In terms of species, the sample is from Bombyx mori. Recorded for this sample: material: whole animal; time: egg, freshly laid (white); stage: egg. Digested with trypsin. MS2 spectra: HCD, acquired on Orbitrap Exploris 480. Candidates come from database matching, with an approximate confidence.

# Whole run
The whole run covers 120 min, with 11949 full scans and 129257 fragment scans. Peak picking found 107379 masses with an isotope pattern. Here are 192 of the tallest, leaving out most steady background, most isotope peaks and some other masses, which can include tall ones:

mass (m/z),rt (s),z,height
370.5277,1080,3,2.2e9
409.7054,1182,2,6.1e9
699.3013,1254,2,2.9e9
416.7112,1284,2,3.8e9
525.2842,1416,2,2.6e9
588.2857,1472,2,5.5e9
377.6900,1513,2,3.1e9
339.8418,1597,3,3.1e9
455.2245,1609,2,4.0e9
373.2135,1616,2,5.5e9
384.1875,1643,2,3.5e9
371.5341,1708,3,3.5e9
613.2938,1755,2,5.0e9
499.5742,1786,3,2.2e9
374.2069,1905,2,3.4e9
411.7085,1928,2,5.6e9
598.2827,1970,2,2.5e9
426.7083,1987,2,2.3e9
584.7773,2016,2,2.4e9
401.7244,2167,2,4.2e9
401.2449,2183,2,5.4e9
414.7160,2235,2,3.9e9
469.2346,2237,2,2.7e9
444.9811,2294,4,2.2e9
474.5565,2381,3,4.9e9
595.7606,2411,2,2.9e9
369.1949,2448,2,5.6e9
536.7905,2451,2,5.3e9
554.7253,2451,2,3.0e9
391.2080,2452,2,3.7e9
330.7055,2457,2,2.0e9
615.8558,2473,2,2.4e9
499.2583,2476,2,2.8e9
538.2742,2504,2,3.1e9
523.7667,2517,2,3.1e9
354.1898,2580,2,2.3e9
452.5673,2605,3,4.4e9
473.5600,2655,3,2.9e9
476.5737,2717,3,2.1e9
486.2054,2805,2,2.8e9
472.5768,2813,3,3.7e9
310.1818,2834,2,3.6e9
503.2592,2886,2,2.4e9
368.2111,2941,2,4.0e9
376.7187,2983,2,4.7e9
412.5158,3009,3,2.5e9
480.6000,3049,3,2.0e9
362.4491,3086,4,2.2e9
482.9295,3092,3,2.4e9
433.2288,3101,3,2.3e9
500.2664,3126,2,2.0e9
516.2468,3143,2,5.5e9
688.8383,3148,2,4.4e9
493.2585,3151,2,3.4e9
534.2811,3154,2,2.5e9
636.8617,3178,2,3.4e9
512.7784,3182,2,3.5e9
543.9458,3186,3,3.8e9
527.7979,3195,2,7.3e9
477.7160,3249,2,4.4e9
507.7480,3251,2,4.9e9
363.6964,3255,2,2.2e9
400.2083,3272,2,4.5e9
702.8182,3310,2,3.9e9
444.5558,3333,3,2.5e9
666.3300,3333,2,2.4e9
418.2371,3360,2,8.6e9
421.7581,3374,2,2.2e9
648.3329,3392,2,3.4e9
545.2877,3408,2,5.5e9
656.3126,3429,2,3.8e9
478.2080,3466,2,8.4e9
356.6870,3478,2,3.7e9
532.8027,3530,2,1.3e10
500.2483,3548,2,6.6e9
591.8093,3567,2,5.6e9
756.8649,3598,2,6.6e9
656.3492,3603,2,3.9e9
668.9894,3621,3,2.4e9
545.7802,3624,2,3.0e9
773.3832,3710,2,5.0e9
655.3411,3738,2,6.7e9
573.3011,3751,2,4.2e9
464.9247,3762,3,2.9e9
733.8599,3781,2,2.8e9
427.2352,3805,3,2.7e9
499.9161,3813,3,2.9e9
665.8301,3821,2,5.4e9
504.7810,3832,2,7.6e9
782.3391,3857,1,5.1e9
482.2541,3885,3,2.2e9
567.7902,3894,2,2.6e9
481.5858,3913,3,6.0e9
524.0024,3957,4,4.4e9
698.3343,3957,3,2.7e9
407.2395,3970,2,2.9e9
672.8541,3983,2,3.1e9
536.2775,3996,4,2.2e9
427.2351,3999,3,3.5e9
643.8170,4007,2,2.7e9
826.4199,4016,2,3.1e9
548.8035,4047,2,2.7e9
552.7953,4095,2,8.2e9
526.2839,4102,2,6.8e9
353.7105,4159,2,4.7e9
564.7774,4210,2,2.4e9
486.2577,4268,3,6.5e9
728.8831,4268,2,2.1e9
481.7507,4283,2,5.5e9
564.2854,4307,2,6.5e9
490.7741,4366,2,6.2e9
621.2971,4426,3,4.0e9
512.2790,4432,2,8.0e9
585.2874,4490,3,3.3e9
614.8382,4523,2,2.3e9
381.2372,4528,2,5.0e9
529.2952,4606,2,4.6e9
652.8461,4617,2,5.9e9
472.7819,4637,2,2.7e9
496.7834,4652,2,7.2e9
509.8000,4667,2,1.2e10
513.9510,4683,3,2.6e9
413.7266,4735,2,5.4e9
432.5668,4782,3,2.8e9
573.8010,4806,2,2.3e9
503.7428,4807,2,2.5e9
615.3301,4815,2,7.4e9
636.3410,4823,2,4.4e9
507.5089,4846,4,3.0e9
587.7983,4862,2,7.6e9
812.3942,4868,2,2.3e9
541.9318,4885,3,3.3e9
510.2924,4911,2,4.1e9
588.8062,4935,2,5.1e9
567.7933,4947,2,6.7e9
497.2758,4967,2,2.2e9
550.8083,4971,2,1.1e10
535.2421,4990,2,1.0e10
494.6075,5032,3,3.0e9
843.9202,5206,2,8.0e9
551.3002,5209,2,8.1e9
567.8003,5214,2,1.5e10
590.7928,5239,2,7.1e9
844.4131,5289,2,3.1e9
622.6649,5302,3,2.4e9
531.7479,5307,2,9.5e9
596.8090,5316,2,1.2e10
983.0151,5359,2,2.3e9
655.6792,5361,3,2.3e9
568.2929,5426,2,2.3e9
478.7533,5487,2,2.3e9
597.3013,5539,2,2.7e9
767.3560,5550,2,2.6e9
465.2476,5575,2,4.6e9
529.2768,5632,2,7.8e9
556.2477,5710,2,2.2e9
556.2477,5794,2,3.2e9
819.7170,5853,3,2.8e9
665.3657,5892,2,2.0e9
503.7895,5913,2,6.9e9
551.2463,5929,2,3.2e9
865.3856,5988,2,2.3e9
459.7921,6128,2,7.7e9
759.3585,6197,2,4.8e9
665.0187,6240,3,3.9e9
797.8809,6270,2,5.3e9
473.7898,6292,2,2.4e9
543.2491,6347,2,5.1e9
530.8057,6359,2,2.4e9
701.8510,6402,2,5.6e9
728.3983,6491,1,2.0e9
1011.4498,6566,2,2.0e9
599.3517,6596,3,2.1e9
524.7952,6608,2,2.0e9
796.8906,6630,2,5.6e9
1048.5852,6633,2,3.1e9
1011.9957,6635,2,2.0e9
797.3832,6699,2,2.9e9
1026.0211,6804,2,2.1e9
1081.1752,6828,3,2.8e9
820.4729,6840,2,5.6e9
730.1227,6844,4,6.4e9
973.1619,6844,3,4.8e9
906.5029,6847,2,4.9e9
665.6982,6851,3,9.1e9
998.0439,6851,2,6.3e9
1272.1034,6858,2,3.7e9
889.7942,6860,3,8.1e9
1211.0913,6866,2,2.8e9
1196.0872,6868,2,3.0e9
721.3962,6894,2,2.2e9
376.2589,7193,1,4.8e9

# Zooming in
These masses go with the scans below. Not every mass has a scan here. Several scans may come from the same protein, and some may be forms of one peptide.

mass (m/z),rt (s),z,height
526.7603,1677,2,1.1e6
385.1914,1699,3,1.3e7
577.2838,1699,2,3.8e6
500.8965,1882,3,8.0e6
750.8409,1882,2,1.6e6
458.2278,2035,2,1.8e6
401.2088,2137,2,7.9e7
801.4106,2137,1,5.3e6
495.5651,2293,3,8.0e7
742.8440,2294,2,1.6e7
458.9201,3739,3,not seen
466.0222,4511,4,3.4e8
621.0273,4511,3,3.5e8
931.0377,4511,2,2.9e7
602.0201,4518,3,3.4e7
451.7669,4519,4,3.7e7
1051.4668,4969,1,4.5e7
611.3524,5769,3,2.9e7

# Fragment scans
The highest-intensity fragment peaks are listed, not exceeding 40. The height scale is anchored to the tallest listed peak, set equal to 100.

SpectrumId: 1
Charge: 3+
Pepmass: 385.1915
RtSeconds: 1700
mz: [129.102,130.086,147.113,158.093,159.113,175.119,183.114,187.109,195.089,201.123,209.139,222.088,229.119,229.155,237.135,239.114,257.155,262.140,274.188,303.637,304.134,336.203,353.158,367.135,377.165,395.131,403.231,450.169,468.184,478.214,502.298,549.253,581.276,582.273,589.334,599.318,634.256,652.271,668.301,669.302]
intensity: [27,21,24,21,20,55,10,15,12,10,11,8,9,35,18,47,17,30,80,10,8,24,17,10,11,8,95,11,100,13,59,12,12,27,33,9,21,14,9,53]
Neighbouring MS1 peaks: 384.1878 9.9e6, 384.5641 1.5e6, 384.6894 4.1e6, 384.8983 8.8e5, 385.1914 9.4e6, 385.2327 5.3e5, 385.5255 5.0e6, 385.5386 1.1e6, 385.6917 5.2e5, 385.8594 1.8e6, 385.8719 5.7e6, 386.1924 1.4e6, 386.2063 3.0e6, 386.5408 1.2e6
Ranking:
1) THNDPSVEVR [99%]
Peak assignments: 175.119 -> y1, 274.188 -> y2, 403.231 -> y3, 502.298 -> y4, 589.334 -> y5, 239.114 -> b2, 353.158 -> b3, 468.184 -> b4, 652.271 -> b6, 158.093 -> y1-NH3, 450.169 -> b4-H2O, 634.256 -> b6-H2O, 159.113 -> internal SV-CO, 187.109 -> internal SV, 201.123 -> internal VE-CO, 229.119 -> internal VE, 367.135 -> internal HND

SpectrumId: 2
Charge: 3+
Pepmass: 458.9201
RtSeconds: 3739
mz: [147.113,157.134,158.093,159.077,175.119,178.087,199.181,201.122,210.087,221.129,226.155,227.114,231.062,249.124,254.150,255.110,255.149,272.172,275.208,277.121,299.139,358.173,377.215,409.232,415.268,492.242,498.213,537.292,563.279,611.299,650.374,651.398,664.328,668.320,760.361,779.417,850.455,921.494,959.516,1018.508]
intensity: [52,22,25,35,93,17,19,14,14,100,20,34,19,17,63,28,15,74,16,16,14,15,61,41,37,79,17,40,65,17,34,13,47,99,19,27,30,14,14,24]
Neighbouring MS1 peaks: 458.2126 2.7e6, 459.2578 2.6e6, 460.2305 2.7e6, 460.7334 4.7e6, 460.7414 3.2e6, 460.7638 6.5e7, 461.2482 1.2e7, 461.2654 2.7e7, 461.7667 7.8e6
Ranking:
1) S(-h2o)AILSAAELQHPR [45%]
2) SAILS(-h2o)AAELQHPR [30%]
Peak assignments for the first candidate: 175.119 -> y1, 272.172 -> y2, 409.232 -> y3, 537.292 -> y4, 650.374 -> y5, 779.417 -> y6, 850.455 -> y7, 921.494 -> y8, 254.150 -> b3, 158.093 -> y1-NH3, 226.155 -> a3

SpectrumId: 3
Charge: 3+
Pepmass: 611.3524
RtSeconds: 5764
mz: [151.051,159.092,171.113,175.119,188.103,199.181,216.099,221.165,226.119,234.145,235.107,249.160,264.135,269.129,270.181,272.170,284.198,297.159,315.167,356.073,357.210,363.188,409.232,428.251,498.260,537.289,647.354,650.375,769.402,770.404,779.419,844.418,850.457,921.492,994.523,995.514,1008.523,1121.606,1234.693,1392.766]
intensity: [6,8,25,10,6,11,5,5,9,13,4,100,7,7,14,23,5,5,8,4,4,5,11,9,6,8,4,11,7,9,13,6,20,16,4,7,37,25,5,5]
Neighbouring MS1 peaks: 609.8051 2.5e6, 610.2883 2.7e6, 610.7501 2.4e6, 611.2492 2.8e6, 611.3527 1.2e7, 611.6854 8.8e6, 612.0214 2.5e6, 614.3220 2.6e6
Ranking:
1) AVLK(fo)SAILSAAELQHPR [90%]
Peak assignments: 175.119 -> y1, 272.170 -> y2, 409.232 -> y3, 537.289 -> y4, 650.375 -> y5, 779.419 -> y6, 850.457 -> y7, 921.492 -> y8, 1008.523 -> y9, 1121.606 -> y10, 1234.693 -> y11, 1392.766 -> y13, 171.113 -> b2, 284.198 -> b3, 270.181 -> internal LK(fo), 297.159 -> internal K(fo)SA-H2O, 315.167 -> internal K(fo)SA, 428.251 -> internal LK(fo)SA

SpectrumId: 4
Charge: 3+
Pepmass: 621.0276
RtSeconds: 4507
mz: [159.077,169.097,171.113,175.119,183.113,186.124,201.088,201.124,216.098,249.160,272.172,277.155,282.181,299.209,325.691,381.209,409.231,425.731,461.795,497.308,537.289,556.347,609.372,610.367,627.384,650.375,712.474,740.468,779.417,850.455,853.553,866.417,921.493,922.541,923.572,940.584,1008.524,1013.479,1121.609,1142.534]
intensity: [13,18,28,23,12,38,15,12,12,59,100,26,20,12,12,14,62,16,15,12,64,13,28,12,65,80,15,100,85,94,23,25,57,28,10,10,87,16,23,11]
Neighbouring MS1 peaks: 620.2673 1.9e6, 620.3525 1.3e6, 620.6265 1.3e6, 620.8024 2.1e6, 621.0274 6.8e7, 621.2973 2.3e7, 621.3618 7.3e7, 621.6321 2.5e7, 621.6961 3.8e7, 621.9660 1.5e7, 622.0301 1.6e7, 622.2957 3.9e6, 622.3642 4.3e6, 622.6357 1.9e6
Against scan 3, the neutral mass is about 29.03 Da heavier. The peaks in common include that scan's y3, y4, y5, y6, y7, y8, y9 and y10.
Ranking:
1) AVLK(cam)SAILSAAELQHPR [65%]
2) (cam)-AVLKSAILSAAELQHPR [5%]
Peak assignments for the first candidate: 175.119 -> y1, 272.172 -> y2, 409.231 -> y3, 537.289 -> y4, 650.375 -> y5, 325.691 -> y5^2+, 779.417 -> y6, 850.455 -> y7, 425.731 -> y7^2+, 921.493 -> y8, 1008.524 -> y9, 1121.609 -> y10, 171.113 -> b2, 556.347 -> b5, 627.384 -> b6, 740.468 -> b7, 853.553 -> b8, 940.584 -> b9, 381.209 -> y6-H2O^2+, 609.372 -> b6-H2O, 461.795 -> b9-H2O^2+, 497.308 -> b10-H2O^2+, 712.474 -> a7, 159.077 -> internal SA, 183.113 -> internal LS-H2O, 201.088 -> internal AE, 201.124 -> internal LS, 299.209 -> internal LK(cam)

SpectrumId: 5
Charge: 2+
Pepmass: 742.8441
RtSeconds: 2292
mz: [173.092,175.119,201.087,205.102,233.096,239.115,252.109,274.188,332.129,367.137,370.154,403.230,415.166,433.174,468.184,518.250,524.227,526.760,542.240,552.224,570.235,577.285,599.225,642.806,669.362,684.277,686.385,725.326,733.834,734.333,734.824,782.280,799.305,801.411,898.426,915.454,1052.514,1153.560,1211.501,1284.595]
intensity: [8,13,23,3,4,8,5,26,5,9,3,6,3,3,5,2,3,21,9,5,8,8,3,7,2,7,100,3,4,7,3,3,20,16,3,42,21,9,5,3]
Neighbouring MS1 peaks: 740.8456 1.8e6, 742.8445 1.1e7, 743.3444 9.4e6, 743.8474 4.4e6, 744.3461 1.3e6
Against scan 1, this peptide measures about 331.12 Da heavier. The peaks in common include that scan's y1, y2 and y3. Moved by the same mass: scan 1's b2 to 570.235 (b5 here), b3 to 684.277 (b6 here), b4 to 799.305 (b7 here).
Ranking:
1) AEMTHNDPSVEVR [99%]
Peak assignments: 175.119 -> y1, 274.188 -> y2, 403.230 -> y3, 686.385 -> y6, 801.411 -> y7, 915.454 -> y8, 1052.514 -> y9, 526.760 -> y9^2+, 1153.560 -> y10, 577.285 -> y10^2+, 1284.595 -> y11, 642.806 -> y11^2+, 201.087 -> b2, 332.129 -> b3, 433.174 -> b4, 570.235 -> b5, 684.277 -> b6, 799.305 -> b7, 1211.501 -> b11, 669.362 -> y6-NH3, 898.426 -> y8-NH3, 518.250 -> y9-NH3^2+, 415.166 -> b4-H2O, 552.224 -> b5-H2O, 782.280 -> b7-NH3, 173.092 -> a2, 542.240 -> a5, 733.834 -> precursor-H2O^2+, 734.333 -> precursor-NH3^2+, 205.102 -> internal MT-CO, 233.096 -> internal MT, 239.115 -> internal TH, 252.109 -> internal HN, 367.137 -> internal HND, 370.154 -> internal MTH, 468.184 -> internal THND

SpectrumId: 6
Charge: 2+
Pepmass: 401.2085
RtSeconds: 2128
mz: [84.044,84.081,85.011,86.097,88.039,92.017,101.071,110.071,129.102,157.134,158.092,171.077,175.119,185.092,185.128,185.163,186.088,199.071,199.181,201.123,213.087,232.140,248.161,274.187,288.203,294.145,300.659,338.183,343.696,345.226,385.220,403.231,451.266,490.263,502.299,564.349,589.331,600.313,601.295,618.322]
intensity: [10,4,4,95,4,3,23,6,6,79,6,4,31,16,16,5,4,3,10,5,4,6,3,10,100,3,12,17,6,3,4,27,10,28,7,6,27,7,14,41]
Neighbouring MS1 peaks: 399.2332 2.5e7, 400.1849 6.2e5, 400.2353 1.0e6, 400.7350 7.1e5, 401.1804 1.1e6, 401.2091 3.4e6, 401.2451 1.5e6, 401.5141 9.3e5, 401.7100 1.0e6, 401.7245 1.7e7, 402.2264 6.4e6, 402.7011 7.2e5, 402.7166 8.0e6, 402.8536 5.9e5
Against scan 1, the neutral mass is about 352.15 Da lighter. Shared peaks include scan 1's y1, y2, y3, y4 and y5.
Ranking:
1) DPSVEVR [99%]
Peak assignments: 175.119 -> y1, 274.187 -> y2, 403.231 -> y3, 502.299 -> y4, 589.331 -> y5, 343.696 -> y6^2+, 213.087 -> b2, 158.092 -> y1-NH3, 385.220 -> y3-H2O, 88.039 -> a1, 185.092 -> a2, 84.044 -> imm. E-H2O

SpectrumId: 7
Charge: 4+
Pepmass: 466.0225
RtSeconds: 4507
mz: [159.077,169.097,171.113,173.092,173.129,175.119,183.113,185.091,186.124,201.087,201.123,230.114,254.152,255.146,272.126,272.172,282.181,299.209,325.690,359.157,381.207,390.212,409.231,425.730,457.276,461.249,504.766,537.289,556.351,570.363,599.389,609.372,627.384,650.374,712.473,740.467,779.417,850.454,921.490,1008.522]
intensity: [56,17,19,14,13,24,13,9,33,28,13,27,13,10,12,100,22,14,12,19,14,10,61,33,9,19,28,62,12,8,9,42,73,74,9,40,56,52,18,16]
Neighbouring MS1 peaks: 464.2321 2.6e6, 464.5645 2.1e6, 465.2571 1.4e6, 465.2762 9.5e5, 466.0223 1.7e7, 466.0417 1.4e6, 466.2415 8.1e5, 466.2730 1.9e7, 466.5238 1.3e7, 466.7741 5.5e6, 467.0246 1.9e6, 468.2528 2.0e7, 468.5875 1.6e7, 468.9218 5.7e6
Relative to scan 3, this peptide measures about 29.03 Da heavier. Shared peaks include scan 3's y2, y3, y4, y5, y6, y7, y8 and y9.
Ranking:
1) AVLK(cam)SAILSAAELQHPR [65%]
2) (cam)-AVLKSAILSAAELQHPR [10%]
Peak assignments for the first candidate: 175.119 -> y1, 272.172 -> y2, 409.231 -> y3, 537.289 -> y4, 650.374 -> y5, 325.690 -> y5^2+, 779.417 -> y6, 390.212 -> y6^2+, 850.454 -> y7, 425.730 -> y7^2+, 921.490 -> y8, 461.249 -> y8^2+, 1008.522 -> y9, 504.766 -> y9^2+, 171.113 -> b2, 556.351 -> b5, 627.384 -> b6, 740.467 -> b7, 255.146 -> y2-NH3, 381.207 -> y6-H2O^2+, 609.372 -> b6-H2O, 599.389 -> a6, 712.473 -> a7, 159.077 -> internal SA, 173.092 -> internal AE-CO, 173.129 -> internal LS-CO, 183.113 -> internal LS-H2O, 201.087 -> internal AE, 201.123 -> internal LS, 230.114 -> internal SAA, 272.126 -> internal AAE, 299.209 -> internal LK(cam), 359.157 -> internal SAAE, 457.276 -> internal LK(cam)SA

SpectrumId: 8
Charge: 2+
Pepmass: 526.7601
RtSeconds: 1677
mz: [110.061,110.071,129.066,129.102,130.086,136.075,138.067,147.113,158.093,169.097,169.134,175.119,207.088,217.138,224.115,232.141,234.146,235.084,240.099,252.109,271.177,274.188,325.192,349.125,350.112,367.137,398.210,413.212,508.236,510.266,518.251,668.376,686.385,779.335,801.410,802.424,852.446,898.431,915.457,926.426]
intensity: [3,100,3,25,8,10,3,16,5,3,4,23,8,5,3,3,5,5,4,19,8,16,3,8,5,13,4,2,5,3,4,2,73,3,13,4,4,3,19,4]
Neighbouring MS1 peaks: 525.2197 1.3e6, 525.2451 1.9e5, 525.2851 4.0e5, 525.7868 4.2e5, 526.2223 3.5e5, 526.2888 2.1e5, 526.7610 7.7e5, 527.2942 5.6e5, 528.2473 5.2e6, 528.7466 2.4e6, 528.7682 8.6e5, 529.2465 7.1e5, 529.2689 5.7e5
Relative to scan 1, the neutral mass is about 101.05 Da lighter. Recurring here: scan 1's y1 and y2. Shifted by that mass: that scan's b3 to 252.109 (b2 here), b4 to 367.137 (b3 here).
Ranking:
1) HNDPSVEVR [99%]
Peak assignments: 175.119 -> y1, 274.188 -> y2, 686.385 -> y6, 801.410 -> y7, 915.457 -> y8, 252.109 -> b2, 367.137 -> b3, 779.335 -> b7, 158.093 -> y1-NH3, 668.376 -> y6-H2O, 898.431 -> y8-NH3, 235.084 -> b2-NH3, 349.125 -> b3-H2O, 350.112 -> b3-NH3, 224.115 -> a2, 518.251 -> precursor-NH3^2+, 110.071 -> imm. H

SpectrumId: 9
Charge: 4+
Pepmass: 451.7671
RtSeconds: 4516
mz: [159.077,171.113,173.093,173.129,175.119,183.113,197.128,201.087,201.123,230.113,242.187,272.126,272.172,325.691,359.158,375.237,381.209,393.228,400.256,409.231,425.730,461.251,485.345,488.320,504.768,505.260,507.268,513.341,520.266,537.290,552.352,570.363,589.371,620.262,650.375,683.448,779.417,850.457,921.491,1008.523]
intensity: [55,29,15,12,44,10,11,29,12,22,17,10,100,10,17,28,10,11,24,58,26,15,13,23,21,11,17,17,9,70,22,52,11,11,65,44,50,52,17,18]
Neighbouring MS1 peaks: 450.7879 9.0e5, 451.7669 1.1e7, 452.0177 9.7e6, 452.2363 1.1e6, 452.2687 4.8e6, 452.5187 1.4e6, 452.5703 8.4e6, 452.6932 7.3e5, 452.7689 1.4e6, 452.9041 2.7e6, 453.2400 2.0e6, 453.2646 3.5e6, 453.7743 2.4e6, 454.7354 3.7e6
Compared with scan 3, the neutral mass is about 28.00 Da lighter. The peaks in common include that scan's y2, y3, y4, y5, y6, y7, y8 and y9.
Ranking:
1) AVLKSAILSAAELQHPR [99%]
Peak assignments: 175.119 -> y1, 272.172 -> y2, 409.231 -> y3, 537.290 -> y4, 650.375 -> y5, 325.691 -> y5^2+, 779.417 -> y6, 850.457 -> y7, 425.730 -> y7^2+, 921.491 -> y8, 461.251 -> y8^2+, 1008.523 -> y9, 504.768 -> y9^2+, 171.113 -> b2, 570.363 -> b6, 683.448 -> b7, 520.266 -> y4-NH3, 381.209 -> y6-H2O^2+, 552.352 -> b6-H2O, 159.077 -> internal SA, 173.093 -> internal AE-CO, 173.129 -> internal LS-CO, 183.113 -> internal LS-H2O, 201.087 -> internal AE, 201.123 -> internal LS, 230.113 -> internal SAA, 242.187 -> internal LK, 272.126 -> internal AAE, 359.158 -> internal SAAE, 400.256 -> internal LKSA

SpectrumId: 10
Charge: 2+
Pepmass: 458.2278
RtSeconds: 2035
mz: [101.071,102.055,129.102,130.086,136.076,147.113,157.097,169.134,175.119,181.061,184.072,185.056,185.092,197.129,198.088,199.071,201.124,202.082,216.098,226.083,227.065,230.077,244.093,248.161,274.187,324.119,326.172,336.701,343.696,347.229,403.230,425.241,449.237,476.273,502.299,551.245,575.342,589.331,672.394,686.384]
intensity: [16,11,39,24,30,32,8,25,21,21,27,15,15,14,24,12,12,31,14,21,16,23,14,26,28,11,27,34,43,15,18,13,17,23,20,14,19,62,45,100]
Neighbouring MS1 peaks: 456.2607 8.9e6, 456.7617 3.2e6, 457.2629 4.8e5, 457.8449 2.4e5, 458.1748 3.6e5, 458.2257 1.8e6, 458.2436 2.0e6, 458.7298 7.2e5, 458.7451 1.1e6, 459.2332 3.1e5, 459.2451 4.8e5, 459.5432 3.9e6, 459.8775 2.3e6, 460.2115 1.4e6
Against scan 6, the neutral mass is about 114.04 Da heavier. The peaks in common include that scan's y1, y2, y3, y4, y5 and y6^2+.
Ranking:
1) NDPSVEVR [90%]
Peak assignments: 175.119 -> y1, 274.187 -> y2, 403.230 -> y3, 502.299 -> y4, 589.331 -> y5, 686.384 -> y6, 343.696 -> y6^2+, 230.077 -> b2, 202.082 -> a2, 102.055 -> imm. E

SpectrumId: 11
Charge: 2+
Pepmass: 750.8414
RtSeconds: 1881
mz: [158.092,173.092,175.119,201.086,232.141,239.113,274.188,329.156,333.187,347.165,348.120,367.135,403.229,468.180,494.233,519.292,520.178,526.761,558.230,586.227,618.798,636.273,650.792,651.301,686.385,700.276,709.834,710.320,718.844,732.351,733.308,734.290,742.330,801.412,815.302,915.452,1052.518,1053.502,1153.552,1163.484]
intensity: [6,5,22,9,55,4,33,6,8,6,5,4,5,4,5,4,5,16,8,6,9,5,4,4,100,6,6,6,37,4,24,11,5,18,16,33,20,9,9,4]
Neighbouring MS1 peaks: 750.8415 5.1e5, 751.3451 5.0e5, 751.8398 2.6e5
Against scan 5, the neutral mass is about 15.99 Da heavier. Recurring here: scan 5's y2, y3, y6, y7, y8, y9, y9^2+ and y10. Shifted by that mass, divided by the ion's charge: that scan's b3 to 348.120, b5 to 586.227, b6 to 700.276, b7 to 815.302, y11^2+ to 650.792.
Ranking:
1) AEM(ox)THNDPSVEVR [99%]
Peak assignments: 175.119 -> y1, 274.188 -> y2, 403.229 -> y3, 686.385 -> y6, 801.412 -> y7, 915.452 -> y8, 1052.518 -> y9, 526.761 -> y9^2+, 1153.552 -> y10, 650.792 -> y11^2+, 201.086 -> b2, 348.120 -> b3, 586.227 -> b5, 700.276 -> b6, 815.302 -> b7, 158.092 -> y1-NH3, 636.273 -> b6-CH4SO, 173.092 -> a2, 718.844 -> precursor-CH4SO^2+, 742.330 -> precursor-NH3^2+, 239.113 -> internal TH, 367.135 -> internal HND

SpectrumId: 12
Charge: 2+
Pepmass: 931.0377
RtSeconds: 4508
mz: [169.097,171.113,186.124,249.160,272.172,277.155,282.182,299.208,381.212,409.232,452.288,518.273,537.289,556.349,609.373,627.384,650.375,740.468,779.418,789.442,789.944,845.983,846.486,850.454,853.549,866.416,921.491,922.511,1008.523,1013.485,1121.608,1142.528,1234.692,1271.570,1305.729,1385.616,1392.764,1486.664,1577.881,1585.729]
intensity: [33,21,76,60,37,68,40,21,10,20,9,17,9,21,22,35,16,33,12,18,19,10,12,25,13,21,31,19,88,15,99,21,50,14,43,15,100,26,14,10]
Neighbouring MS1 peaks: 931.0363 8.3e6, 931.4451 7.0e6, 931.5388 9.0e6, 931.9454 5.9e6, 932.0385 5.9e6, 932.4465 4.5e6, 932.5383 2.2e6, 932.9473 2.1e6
Against scan 9, the neutral mass is about 57.02 Da heavier. Shared peaks include that scan's y2, y3, y4, y5, y6, y7, y8 and y9. Shifted by that mass: that scan's b6 to 627.384, b7 to 740.468.
Ranking:
1) AVLK(cam)SAILSAAELQHPR [90%]
Peak assignments: 272.172 -> y2, 409.232 -> y3, 537.289 -> y4, 650.375 -> y5, 779.418 -> y6, 850.454 -> y7, 921.491 -> y8, 1008.523 -> y9, 1121.608 -> y10, 1234.692 -> y11, 1305.729 -> y12, 1392.764 -> y13, 1577.881 -> y14, 789.442 -> y14^2+, 845.983 -> y15^2+, 171.113 -> b2, 556.349 -> b5, 627.384 -> b6, 740.468 -> b7, 853.549 -> b8, 452.288 -> b4-NH3, 609.373 -> b6-H2O, 299.208 -> internal LK(cam), 789.944 -> y14^2+ iso1, 846.486 -> y15^2+ iso1

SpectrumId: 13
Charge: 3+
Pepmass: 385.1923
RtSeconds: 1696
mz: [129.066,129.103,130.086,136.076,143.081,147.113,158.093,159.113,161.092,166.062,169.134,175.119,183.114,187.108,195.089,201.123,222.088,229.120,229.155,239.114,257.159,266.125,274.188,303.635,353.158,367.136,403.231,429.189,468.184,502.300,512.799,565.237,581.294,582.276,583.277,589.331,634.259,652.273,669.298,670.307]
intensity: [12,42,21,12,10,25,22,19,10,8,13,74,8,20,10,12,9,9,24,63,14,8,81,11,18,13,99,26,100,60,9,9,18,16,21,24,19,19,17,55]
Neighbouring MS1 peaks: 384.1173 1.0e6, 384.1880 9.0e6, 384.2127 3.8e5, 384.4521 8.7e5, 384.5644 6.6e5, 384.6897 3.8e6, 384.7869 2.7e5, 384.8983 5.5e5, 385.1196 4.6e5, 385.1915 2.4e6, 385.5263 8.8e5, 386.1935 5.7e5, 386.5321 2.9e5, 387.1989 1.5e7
The same precursor as scan 1 and at about the same time. Shared peaks include that scan's b3, b4, b6, y1, y2, y3, y4 and y5.
Ranking:
1) THNDPSVEVR [99%]
Peak assignments: 175.119 -> y1, 274.188 -> y2, 403.231 -> y3, 502.300 -> y4, 589.331 -> y5, 239.114 -> b2, 353.158 -> b3, 468.184 -> b4, 565.237 -> b5, 652.273 -> b6, 158.093 -> y1-NH3, 257.159 -> y2-NH3, 634.259 -> b6-H2O, 159.113 -> internal SV-CO, 187.108 -> internal SV, 201.123 -> internal VE-CO, 229.120 -> internal VE, 367.136 -> internal HND

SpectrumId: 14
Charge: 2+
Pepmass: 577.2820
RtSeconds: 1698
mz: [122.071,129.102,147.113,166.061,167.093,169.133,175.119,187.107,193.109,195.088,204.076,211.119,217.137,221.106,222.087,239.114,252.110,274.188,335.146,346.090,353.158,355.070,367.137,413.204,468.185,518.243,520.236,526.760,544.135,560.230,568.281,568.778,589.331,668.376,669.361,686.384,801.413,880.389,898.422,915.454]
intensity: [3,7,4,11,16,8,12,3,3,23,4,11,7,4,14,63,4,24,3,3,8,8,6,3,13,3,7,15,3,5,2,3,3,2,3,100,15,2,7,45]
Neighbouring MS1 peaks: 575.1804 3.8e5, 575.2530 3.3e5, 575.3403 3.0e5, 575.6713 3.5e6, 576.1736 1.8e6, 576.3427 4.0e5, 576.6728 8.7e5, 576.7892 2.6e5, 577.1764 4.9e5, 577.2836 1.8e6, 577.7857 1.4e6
The same neutral mass as scan 1, at another charge and at about the same time. The peaks in common include that scan's b2, b3, b4, y1, y2 and y5.
Ranking:
1) THNDPSVEVR [99%]
Peak assignments: 175.119 -> y1, 274.188 -> y2, 589.331 -> y5, 686.384 -> y6, 801.413 -> y7, 915.454 -> y8, 526.760 -> y9^2+, 239.114 -> b2, 353.158 -> b3, 468.185 -> b4, 880.389 -> b8, 668.376 -> y6-H2O, 669.361 -> y6-NH3, 898.422 -> y8-NH3, 518.243 -> y9-NH3^2+, 221.106 -> b2-H2O, 335.146 -> b3-H2O, 211.119 -> a2, 568.281 -> precursor-H2O^2+, 187.107 -> internal SV, 252.110 -> internal HN, 367.137 -> internal HND, 413.204 -> internal PSVE, 568.778 -> precursor-H2O^2+ iso1

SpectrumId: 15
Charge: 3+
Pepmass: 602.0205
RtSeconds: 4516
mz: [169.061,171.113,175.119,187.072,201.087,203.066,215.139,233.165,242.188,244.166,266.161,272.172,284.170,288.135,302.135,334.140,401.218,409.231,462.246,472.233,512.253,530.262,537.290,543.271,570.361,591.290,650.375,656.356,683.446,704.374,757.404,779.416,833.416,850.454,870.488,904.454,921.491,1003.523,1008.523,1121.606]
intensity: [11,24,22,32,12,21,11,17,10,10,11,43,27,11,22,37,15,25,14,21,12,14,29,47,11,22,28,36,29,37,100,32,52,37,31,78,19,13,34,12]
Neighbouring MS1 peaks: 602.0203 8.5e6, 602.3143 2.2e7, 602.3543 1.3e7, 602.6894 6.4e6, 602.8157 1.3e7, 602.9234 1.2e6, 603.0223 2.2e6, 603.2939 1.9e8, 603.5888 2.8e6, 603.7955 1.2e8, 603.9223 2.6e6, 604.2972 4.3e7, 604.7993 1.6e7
Same neutral mass as scan 9, in a different charge state and at about the same time. The peaks in common include that scan's y2, y3, y4, y5, y6, y7, y8 and y9.
Ranking:
1) AVLKSAILSAAELQHPR [99%]
Peak assignments: 175.119 -> y1, 272.172 -> y2, 409.231 -> y3, 537.290 -> y4, 650.375 -> y5, 779.416 -> y6, 850.454 -> y7, 921.491 -> y8, 1008.523 -> y9, 1121.606 -> y10, 171.113 -> b2, 570.361 -> b6, 683.446 -> b7, 201.087 -> internal AE, 242.188 -> internal LK
Looks chimeric with: EGFITIAGMHK (2+, m/z 602.31): 187.072 -> b2, 284.170 -> y2, 334.140 -> b3, 472.233 -> y4, 543.271 -> y5, 656.356 -> y6, 757.404 -> y7, 870.488 -> y8

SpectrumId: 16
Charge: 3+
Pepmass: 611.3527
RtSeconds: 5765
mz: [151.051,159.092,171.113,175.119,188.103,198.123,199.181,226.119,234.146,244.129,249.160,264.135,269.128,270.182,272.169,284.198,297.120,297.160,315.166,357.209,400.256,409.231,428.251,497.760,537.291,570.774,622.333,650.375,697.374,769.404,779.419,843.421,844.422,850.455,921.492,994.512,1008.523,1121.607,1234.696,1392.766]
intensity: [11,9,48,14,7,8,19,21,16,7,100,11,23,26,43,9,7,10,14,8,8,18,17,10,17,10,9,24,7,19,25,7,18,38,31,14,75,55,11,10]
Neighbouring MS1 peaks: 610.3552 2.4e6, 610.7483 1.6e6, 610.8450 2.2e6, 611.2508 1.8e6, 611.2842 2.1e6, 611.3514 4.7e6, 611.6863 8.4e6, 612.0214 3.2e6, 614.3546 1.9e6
The same precursor as scan 3 and at about the same time. Recurring here: that scan's y5, y6, y7, y8, y9, y10, y11 and y13.
Ranking:
1) AVLK(fo)SAILSAAELQHPR [90%]
Peak assignments: 175.119 -> y1, 272.169 -> y2, 409.231 -> y3, 537.291 -> y4, 650.375 -> y5, 779.419 -> y6, 850.455 -> y7, 921.492 -> y8, 1008.523 -> y9, 1121.607 -> y10, 1234.696 -> y11, 1392.766 -> y13, 171.113 -> b2, 284.198 -> b3, 226.119 -> internal K(fo)S-H2O, 244.129 -> internal K(fo)S, 270.182 -> internal LK(fo), 315.166 -> internal K(fo)SA, 428.251 -> internal LK(fo)SA

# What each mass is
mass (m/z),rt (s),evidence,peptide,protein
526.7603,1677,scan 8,HNDPSVEVR,VG
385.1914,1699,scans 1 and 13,THNDPSVEVR,VG
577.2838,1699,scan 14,THNDPSVEVR,VG
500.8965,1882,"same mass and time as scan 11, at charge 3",AEM(ox)THNDPSVEVR,VG
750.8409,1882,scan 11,AEM(ox)THNDPSVEVR,VG
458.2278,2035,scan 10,NDPSVEVR,VG
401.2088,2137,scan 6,DPSVEVR,VG
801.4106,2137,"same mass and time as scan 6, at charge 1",DPSVEVR,VG
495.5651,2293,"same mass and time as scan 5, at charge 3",AEMTHNDPSVEVR,VG
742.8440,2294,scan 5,AEMTHNDPSVEVR,VG
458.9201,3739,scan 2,S(-h2o)AILSAAELQHPR (only a guess),"VG, if the peptide is right"
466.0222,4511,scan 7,AVLK(cam)SAILSAAELQHPR (uncertain),"VG, if the peptide is right"
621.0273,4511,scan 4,AVLK(cam)SAILSAAELQHPR (uncertain),"VG, if the peptide is right"
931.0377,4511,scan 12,AVLK(cam)SAILSAAELQHPR,VG
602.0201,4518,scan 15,AVLKSAILSAAELQHPR,VG
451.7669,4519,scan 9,AVLKSAILSAAELQHPR,VG
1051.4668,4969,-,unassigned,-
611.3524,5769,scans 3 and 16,AVLK(fo)SAILSAAELQHPR,VG

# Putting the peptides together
- Scans 1, 3, 5, 6, 8, 9, 10, 11, 12, 13, 14, 15 and 16: 6 peptides of Vitellogenin (VG, Q27309). These scans cover residues 725-754 of its 1782 residues. Scans 2, 4 and 7 may belong here too.